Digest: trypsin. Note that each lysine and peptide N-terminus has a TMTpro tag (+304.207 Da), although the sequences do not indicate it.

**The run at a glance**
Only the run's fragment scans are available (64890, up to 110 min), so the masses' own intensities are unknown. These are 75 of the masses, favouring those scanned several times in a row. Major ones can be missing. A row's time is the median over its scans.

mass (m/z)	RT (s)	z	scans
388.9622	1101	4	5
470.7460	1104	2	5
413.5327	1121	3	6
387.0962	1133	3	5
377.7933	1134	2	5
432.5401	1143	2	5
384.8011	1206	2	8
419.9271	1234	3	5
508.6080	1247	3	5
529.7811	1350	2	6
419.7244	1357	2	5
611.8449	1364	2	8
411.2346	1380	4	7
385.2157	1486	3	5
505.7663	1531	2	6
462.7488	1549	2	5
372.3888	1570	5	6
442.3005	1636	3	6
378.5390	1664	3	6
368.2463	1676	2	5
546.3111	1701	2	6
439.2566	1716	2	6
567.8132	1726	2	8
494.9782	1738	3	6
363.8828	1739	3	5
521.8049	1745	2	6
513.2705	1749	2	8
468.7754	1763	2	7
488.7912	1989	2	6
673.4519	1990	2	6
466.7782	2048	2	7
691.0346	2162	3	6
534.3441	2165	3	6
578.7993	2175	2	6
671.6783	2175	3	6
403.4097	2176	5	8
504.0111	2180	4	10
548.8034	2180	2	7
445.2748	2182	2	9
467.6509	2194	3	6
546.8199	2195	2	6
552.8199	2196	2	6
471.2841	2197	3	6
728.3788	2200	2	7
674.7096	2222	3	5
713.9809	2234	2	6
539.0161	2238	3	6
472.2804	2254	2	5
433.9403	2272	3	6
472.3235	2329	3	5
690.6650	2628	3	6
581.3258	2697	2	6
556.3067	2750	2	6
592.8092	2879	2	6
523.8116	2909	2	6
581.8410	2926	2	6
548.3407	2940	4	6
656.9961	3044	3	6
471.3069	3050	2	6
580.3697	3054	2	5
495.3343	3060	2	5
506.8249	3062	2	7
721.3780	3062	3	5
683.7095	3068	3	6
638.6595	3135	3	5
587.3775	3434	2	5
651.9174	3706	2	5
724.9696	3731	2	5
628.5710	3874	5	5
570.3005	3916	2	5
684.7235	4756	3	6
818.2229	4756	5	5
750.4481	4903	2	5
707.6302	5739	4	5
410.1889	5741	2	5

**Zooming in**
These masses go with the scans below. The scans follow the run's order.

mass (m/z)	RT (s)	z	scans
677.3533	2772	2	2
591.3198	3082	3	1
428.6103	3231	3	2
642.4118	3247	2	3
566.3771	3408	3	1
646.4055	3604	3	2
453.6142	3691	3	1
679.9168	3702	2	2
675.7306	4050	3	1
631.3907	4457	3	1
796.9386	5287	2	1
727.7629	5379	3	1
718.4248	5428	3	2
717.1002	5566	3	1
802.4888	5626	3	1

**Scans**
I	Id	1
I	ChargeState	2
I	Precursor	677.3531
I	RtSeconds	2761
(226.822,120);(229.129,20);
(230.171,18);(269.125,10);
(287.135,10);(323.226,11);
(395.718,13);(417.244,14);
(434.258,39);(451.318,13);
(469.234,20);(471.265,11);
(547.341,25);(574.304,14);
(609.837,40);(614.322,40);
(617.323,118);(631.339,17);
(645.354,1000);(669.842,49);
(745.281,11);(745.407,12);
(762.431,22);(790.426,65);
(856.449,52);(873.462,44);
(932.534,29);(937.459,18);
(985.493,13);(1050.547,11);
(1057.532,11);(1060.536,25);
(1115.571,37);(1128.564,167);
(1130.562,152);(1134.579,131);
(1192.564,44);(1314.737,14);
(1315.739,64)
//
Fragment ions:
- 417.244: y3
- 434.258: b1
- 547.341: b2
- 790.426: b4
- 937.459: b5
- 1050.547: b6
- 287.135: y2-NH3
- 614.322: y5-CH4SO
- 856.449: y7-CH4SO
- 873.462: b5-CH4SO
- 762.431: a4
- 645.354: prec-CH4SO++
Possible peptides:
1) ELENM[Oxidation]IER | 90%

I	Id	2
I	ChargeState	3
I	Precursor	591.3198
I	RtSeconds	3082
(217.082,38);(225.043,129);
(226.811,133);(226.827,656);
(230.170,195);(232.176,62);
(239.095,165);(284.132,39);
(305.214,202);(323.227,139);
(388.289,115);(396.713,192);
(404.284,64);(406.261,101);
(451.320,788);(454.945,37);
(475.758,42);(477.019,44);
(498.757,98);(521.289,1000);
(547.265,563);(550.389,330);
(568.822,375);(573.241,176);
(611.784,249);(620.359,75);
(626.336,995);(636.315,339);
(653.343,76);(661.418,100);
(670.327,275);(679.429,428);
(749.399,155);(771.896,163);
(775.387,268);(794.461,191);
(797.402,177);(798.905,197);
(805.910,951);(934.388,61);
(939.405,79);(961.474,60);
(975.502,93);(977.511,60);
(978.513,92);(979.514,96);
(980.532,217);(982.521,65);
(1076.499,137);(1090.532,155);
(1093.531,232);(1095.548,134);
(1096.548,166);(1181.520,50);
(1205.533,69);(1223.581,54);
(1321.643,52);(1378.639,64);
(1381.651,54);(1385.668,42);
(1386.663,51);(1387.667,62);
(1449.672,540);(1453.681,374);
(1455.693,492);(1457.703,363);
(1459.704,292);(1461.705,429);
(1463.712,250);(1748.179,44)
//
Fragment ions:
- 451.320: y1
- 550.389: y2
- 679.429: y3
- 794.461: y4
- 980.532: y5
- 568.822: y6++
- 626.336: y7++
- 406.261: b1
- 521.289: b2
- 636.315: b3
- 396.713: b4++
- 1093.531: b6
- 547.265: b6++
- 611.784: b7++
- 1321.643: b8
- 661.418: y3-H2O
- 775.387: b4-NH3
- 961.474: b5-NH3
- 1076.499: b6-NH3
- 1205.533: b7-NH3
- 573.241: DDRW internal
- 305.214: tag ion
Possible peptides:
1) TDDRWDEVK | 99%

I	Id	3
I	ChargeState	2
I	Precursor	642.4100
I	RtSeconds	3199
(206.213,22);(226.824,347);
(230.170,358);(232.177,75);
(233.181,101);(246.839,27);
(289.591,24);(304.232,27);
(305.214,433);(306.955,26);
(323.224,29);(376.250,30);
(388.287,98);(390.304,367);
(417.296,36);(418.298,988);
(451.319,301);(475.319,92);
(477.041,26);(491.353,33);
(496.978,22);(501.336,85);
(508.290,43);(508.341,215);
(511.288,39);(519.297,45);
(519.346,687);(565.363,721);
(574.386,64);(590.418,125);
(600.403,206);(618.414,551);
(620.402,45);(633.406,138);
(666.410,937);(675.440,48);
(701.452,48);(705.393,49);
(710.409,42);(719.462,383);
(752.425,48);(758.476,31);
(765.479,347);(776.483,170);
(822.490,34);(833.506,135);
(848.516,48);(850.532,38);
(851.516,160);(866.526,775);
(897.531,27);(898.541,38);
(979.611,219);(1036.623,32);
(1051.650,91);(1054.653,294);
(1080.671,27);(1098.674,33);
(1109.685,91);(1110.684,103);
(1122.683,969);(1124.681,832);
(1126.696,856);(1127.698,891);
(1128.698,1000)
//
Fragment ions:
- 451.319: y1
- 508.341: y2
- 565.363: y3
- 666.410: y4
- 765.479: y5
- 866.526: y6
- 418.298: b1
- 519.346: b2
- 618.414: b3
- 719.462: b4
- 776.483: b5
- 833.506: b6
- 848.516: y6-H2O
- 501.336: b2-H2O
- 600.403: b3-H2O
- 701.452: b4-H2O
- 758.476: b5-H2O
- 390.304: a1
- 491.353: a2
- 590.418: a3
- 633.406: prec-H2O++
- 305.214: tag ion
Possible peptides:
1) LTVTGGK | 99%

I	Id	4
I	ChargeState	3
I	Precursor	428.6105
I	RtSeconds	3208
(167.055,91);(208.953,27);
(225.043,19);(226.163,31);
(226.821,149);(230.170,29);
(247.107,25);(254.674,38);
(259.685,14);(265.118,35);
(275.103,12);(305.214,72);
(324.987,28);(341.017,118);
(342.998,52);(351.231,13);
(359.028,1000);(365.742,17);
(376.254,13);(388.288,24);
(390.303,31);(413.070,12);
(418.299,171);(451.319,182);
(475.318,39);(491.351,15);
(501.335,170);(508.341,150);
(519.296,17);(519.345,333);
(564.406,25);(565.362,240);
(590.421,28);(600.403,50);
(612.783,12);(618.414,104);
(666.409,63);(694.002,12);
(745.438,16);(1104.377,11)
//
Same neutral mass as scan 3, in a different charge state and at about the same time. Shared peaks include scan 3's b1, b2, b3, y1, y2, y3 and y4.
Fragment ions:
- 451.319: y1
- 226.163: y1++
- 508.341: y2
- 254.674: y2++
- 565.362: y3
- 666.409: y4
- 418.299: b1
- 519.345: b2
- 618.414: b3
- 501.335: b2-H2O
- 600.403: b3-H2O
- 390.303: a1
- 491.351: a2
- 590.421: a3
- 305.214: tag ion
Possible peptides:
1) LTVTGGK | 99%

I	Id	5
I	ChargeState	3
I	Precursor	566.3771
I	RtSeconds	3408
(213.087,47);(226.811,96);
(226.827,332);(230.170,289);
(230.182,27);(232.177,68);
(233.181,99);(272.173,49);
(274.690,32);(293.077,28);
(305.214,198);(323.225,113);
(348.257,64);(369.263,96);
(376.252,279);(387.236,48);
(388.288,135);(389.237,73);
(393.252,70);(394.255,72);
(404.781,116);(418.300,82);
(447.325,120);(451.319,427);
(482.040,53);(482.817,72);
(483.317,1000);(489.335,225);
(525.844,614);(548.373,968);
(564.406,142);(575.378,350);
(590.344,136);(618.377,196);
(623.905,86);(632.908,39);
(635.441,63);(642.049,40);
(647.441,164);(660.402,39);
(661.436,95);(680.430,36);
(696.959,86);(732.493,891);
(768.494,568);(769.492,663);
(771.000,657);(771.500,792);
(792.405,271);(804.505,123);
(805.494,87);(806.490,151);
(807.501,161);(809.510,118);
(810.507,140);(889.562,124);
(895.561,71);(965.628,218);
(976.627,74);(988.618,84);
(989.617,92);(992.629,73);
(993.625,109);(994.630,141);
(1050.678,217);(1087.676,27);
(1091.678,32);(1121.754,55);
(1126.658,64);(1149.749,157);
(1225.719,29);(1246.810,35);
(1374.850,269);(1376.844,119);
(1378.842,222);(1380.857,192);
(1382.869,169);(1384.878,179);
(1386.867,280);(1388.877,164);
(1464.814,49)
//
Fragment ions:
- 451.319: y1
- 548.373: y2
- 274.690: y2++
- 647.441: y3
- 889.562: y5
- 661.436: y6++
- 376.252: b1
- 404.781: b2++
- 1050.678: b4
- 525.844: b4++
- 1149.749: b5
- 575.378: b5++
- 1246.810: b6
- 623.905: b6++
- 348.257: a1
- 1121.754: a5
- 305.214: tag ion
Possible peptides:
1) AKLEVPK | 98%

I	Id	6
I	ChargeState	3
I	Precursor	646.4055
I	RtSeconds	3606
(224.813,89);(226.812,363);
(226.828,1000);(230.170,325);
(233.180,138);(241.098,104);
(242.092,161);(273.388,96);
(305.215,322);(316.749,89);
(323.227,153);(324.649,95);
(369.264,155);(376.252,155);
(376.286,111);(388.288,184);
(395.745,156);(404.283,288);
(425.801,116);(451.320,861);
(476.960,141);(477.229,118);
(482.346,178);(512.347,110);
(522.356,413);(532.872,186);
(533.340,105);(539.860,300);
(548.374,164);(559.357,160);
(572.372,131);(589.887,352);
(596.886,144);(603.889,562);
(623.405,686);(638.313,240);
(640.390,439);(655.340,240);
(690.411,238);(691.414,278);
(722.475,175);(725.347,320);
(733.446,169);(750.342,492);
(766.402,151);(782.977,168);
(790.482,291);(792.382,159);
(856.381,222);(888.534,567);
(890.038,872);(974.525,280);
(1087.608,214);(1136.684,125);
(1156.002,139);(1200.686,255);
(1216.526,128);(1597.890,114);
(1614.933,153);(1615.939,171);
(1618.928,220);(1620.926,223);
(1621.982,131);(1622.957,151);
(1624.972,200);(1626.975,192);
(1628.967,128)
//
Fragment ions:
- 559.357: y5
- 974.525: y9
- 1087.608: y10
- 1200.686: y11
- 369.264: b1++
- 425.801: b2++
- 482.346: b3++
- 532.872: b4++
- 733.446: b8++
- 782.977: b9++
- 640.390: prec-H2O+++
- 305.215: tag ion
Possible peptides:
1) KILTQGESVVVR | 90%

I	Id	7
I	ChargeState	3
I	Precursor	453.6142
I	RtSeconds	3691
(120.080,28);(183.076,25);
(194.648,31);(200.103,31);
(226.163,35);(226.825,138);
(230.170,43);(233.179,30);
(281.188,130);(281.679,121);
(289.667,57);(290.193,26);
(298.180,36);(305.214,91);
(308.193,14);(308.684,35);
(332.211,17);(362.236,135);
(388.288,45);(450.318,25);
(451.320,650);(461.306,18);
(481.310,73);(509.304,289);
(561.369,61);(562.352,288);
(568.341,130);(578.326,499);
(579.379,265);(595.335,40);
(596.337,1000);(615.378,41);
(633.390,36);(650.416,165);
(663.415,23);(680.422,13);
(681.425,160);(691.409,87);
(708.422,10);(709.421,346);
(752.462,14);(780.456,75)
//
Fragment ions:
- 451.320: y1
- 226.163: y1++
- 579.379: y2
- 290.193: y2++
- 650.416: y3
- 362.236: b1
- 509.304: b2
- 596.337: b3
- 709.421: b4
- 780.456: b5
- 561.369: y2-H2O
- 562.352: y2-NH3
- 281.679: y2-NH3++
- 633.390: y3-NH3
- 578.326: b3-H2O
- 691.409: b4-H2O
- 481.310: a2
- 568.341: a3
- 681.425: a4
- 752.462: a5
- 200.103: AQ internal
- 120.080: Imm-F
- 305.214: tag ion
Possible peptides:
1) GFSLAQK | 99%

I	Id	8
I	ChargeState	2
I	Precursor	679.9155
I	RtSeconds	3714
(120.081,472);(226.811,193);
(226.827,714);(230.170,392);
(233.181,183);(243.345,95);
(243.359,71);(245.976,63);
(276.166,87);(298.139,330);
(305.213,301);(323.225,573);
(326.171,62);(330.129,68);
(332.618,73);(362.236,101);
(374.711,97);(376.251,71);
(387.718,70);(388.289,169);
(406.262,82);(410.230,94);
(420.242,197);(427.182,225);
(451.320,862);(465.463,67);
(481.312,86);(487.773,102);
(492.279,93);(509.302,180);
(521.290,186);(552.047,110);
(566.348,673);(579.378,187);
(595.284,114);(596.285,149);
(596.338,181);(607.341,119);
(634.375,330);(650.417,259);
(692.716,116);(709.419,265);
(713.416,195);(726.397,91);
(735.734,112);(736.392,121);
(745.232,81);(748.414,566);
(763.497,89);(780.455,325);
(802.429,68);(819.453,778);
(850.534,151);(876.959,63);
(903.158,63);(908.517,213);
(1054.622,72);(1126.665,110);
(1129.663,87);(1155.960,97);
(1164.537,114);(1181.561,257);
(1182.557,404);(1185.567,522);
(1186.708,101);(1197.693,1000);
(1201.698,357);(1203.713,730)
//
Same neutral mass as scan 7, in a different charge state and at about the same time. The peaks in common include that scan's b1, b2, b3, b4, b5, y1, y2 and y3.
Fragment ions:
- 451.320: y1
- 579.378: y2
- 650.417: y3
- 763.497: y4
- 850.534: y5
- 362.236: b1
- 509.302: b2
- 596.338: b3
- 709.419: b4
- 780.455: b5
- 908.517: b6
- 481.312: a2
- 120.081: Imm-F
- 305.213: tag ion
Possible peptides:
1) GFSLAQK | 99%

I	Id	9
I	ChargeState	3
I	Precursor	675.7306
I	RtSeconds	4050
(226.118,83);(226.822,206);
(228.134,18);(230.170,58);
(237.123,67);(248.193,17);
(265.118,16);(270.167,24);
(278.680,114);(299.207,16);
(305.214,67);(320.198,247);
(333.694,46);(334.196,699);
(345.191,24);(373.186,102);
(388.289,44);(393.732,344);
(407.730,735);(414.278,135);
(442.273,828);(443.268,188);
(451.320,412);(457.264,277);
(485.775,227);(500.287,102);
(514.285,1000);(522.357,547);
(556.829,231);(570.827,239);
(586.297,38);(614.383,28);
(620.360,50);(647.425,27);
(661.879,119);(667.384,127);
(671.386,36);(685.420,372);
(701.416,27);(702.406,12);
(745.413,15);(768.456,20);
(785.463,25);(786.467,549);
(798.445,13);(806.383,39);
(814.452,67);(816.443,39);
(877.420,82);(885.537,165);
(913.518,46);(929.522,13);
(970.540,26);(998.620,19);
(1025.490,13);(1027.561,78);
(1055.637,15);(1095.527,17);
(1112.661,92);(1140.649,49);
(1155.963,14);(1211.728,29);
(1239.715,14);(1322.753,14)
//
Fragment ions:
- 451.320: y1
- 522.357: y2
- 685.420: y3
- 786.467: y4
- 885.537: y5
- 443.268: y5++
- 998.620: y6
- 1055.637: y7
- 1112.661: y8
- 556.829: y8++
- 1211.728: y9
- 442.273: b1
- 270.167: b2++
- 667.384: b3
- 334.196: b3++
- 814.452: b4
- 407.730: b4++
- 913.518: b5
- 457.264: b5++
- 970.540: b6
- 485.775: b6++
- 1027.561: b7
- 514.285: b7++
- 1140.649: b8
- 570.827: b8++
- 1239.715: b9
- 620.360: b9++
- 768.456: y4-H2O
- 671.386: y10-NH3++
- 1322.753: b10-H2O
- 661.879: b10-H2O++
- 414.278: a1
- 226.118: PQ internal
- 228.134: GGL internal
- 237.123: TY-CO internal
- 265.118: TY internal
- 373.186: PQF internal
- 586.297: PQFVGG internal
- 305.214: tag ion
Possible peptides:
1) HPQFVGGLVTYAK | 99%
Probably mixed in: EEQDAFAIDSYK (3+, m/z 675.35): y2 614.383, y3 701.416, b4 806.383, y4 816.443, b5 877.420, y5 929.522, b7 1095.527

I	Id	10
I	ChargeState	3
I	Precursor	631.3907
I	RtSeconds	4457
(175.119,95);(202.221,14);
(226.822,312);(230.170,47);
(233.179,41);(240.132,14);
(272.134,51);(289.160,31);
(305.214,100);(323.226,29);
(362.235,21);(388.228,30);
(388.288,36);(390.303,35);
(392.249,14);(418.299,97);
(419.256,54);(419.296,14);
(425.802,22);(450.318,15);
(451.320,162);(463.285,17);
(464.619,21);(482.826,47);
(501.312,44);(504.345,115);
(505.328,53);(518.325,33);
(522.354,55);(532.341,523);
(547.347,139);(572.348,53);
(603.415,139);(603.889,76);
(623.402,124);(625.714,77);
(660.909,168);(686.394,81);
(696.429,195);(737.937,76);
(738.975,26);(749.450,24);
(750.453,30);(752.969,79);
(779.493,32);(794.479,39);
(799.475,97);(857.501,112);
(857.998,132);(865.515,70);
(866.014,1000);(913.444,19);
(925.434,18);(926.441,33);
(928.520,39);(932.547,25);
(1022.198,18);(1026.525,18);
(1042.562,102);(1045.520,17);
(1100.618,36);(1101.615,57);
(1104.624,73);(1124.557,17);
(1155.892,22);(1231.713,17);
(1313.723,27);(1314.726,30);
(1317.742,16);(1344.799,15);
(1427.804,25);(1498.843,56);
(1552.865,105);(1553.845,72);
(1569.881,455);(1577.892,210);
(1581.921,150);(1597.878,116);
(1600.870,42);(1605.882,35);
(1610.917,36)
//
Fragment ions:
- 175.119: y1
- 289.160: y2
- 388.228: y3
- 501.312: y4
- 572.348: y5
- 686.394: y6
- 799.475: y7
- 928.520: y8
- 1042.562: y9
- 737.937: y10++
- 418.299: b1
- 425.802: b2++
- 482.826: b3++
- 547.347: b4++
- 603.889: b5++
- 660.909: b6++
- 696.429: b7++
- 752.969: b8++
- 272.134: y2-NH3
- 390.303: a1
- 625.714: prec-NH3+++
- 305.214: tag ion
Possible peptides:
1) LKNELNALVNR | 99%

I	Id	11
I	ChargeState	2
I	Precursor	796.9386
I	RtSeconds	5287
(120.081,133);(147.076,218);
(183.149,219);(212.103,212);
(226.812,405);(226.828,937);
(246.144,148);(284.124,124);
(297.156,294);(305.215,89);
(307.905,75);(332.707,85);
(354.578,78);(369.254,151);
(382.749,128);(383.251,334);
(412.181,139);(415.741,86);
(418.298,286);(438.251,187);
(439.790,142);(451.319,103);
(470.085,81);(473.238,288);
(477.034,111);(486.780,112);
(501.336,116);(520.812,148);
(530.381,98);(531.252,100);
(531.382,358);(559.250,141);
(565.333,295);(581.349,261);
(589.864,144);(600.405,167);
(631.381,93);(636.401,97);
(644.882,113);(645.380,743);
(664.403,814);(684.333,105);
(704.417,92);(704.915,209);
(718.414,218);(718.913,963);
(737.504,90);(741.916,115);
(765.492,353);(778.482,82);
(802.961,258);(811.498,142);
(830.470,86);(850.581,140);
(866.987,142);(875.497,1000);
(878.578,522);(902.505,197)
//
Fragment ions:
- 147.076: y1
- 246.144: y2
- 418.298: b1
- 565.333: b2
- 664.403: b3
- 875.497: b5
- 501.336: b2-CH4SO
- 600.405: b3-CH4SO
- 811.498: b5-CH4SO
- 636.401: a3
- 473.238: PIFD internal
- 684.333: PNPIFD internal
- 120.081: Imm-F
- 305.215: tag ion
Possible peptides:
1) LM[Oxidation]VPNPIFDVQ | 98%

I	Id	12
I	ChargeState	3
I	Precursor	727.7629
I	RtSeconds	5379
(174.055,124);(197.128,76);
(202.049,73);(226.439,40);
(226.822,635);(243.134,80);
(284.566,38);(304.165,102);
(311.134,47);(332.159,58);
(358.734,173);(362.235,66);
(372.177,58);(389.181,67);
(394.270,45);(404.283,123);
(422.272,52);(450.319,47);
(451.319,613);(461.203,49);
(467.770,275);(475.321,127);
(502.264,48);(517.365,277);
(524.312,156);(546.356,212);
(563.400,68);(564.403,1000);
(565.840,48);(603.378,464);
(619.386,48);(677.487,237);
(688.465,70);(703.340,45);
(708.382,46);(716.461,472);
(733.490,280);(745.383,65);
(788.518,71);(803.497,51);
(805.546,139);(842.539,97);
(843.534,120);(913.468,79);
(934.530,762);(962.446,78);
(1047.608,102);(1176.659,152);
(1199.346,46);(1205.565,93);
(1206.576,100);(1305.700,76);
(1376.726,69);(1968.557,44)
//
Fragment ions:
- 451.319: y1
- 564.403: y2
- 677.487: y3
- 805.546: y4
- 362.235: b1
- 475.321: b2
- 546.356: b3
- 603.378: b4
- 716.461: b5
- 934.530: b6
- 1047.608: b7
- 1176.659: b8
- 1305.700: b9
- 1376.726: b10
- 788.518: y4-NH3
- 688.465: a5
- 243.134: LE internal
- 304.165: IW[Dioxidation]-CO internal
- 332.159: IW[Dioxidation] internal
- 372.177: LEE internal
- 389.181: GIW[Dioxidation] internal
- 461.203: W[Dioxidation]LE internal
- 502.264: GIW[Dioxidation]L internal
Possible peptides:
1) GIAGIW[Dioxidation]LEEAQILK | 90%

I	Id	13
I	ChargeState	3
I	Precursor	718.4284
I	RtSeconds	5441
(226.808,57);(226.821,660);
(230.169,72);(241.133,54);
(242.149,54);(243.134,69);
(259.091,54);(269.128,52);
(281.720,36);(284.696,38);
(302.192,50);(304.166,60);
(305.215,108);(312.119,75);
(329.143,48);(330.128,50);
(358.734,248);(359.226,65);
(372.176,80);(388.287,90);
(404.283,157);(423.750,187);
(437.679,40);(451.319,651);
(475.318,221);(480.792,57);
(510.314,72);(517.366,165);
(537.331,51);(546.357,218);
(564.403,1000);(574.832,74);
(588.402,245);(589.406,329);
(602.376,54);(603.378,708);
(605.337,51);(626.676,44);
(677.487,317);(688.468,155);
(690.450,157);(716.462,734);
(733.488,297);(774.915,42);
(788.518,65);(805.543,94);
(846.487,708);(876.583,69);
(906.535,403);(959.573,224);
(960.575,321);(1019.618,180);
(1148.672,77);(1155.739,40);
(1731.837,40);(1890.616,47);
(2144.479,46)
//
Relative to scan 12, the neutral mass is about 28.00 Da lighter. The peaks in common include that scan's b2, b3, b4, b5, y1, y2, y3 and y4. Shifted by that mass: scan 12's b6 to 906.535, b7 to 1019.618, b8 to 1148.672.
Fragment ions:
- 451.319: y1
- 564.403: y2
- 677.487: y3
- 805.543: y4
- 876.583: y5
- 475.318: b2
- 546.357: b3
- 603.378: b4
- 716.462: b5
- 906.535: b6
- 1019.618: b7
- 1148.672: b8
- 788.518: y4-NH3
- 688.468: a5
- 242.149: QI internal
- 243.134: LE internal
- 259.091: EE internal
- 304.166: IW[Trp->Kynurenin] internal
- 312.119: EEA-H2O internal
- 329.143: EAQ internal
- 330.128: EEA internal
- 372.176: LEE internal
- 305.215: tag ion
Possible peptides:
1) GIAGIW[Trp->Kynurenin]LEEAQILK | 90%

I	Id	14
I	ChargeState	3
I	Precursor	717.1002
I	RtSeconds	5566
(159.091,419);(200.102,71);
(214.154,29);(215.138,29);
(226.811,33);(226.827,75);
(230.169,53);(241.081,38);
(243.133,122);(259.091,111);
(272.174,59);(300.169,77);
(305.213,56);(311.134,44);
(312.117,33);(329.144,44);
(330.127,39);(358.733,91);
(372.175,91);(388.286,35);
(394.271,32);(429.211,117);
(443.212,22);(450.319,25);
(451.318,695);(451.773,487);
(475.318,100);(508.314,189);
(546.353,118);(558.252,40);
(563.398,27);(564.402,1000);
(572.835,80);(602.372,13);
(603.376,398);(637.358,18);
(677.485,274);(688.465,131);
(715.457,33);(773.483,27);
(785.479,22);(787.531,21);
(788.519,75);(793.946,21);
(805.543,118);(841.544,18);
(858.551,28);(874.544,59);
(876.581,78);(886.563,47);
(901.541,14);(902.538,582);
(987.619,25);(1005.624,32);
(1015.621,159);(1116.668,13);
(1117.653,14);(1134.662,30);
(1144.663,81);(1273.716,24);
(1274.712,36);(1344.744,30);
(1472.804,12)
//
Relative to scan 13, this peptide measures about 3.98 Da lighter. Recurring here: scan 13's b2, b3, b4, y1, y2, y3, y4 and y5. Moved by the same mass: scan 13's b6 to 902.538, b7 to 1015.621, b8 to 1144.663.
Fragment ions:
- 451.318: y1
- 564.402: y2
- 677.485: y3
- 805.543: y4
- 876.581: y5
- 1005.624: y6
- 1134.662: y7
- 475.318: b2
- 546.353: b3
- 603.376: b4
- 902.538: b6
- 1015.621: b7
- 1144.663: b8
- 1273.716: b9
- 1344.744: b10
- 1472.804: b11
- 787.531: y4-H2O
- 788.519: y4-NH3
- 987.619: y6-H2O
- 874.544: a6
- 1116.668: a8
- 200.102: AQ internal
- 215.138: LE-CO internal
- 241.081: EE-H2O internal
- 243.133: LE internal
- 259.091: EE internal
- 272.174: IW-CO internal
- 300.169: IW internal
- 311.134: EAQ-H2O internal
- 312.117: EEA-H2O internal
- 329.144: EAQ internal
- 330.127: EEA internal
- 372.175: LEE internal
- 429.211: WLE internal
- 443.212: LEEA internal
- 558.252: WLEE internal
- 159.091: Imm-W
- 305.213: tag ion
- 1274.712: b9 isotope
Possible peptides:
1) GIAGIWLEEAQILK | 99%

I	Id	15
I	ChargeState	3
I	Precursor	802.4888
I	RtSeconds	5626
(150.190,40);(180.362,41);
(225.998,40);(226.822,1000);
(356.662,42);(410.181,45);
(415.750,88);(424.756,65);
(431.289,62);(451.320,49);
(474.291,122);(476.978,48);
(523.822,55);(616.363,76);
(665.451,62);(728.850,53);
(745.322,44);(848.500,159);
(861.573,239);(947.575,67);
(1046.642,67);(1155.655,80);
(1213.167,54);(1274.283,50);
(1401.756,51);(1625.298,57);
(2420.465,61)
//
Fragment ions:
- 451.320: y1
- 665.451: y3
- 861.573: y5
- 431.289: y5++
- 848.500: b5
- 947.575: b6
- 1046.642: b7
Possible peptides:
1) SILTEVVNAVDVPVTLK | 90%

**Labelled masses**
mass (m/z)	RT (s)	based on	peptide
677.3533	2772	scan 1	ELENM[Oxidation]IER
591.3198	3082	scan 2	TDDRWDEVK
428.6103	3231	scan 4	LTVTGGK
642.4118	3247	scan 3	LTVTGGK
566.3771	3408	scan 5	AKLEVPK
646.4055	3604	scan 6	KILTQGESVVVR
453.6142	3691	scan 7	GFSLAQK
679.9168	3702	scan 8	GFSLAQK
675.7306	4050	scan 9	HPQFVGGLVTYAK
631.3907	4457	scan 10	LKNELNALVNR
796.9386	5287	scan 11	LM[Oxidation]VPNPIFDVQ
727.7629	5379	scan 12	GIAGIW[Dioxidation]LEEAQILK
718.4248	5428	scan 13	GIAGIW[Trp->Kynurenin]LEEAQILK
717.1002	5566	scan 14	GIAGIWLEEAQILK
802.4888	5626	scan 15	SILTEVVNAVDVPVTLK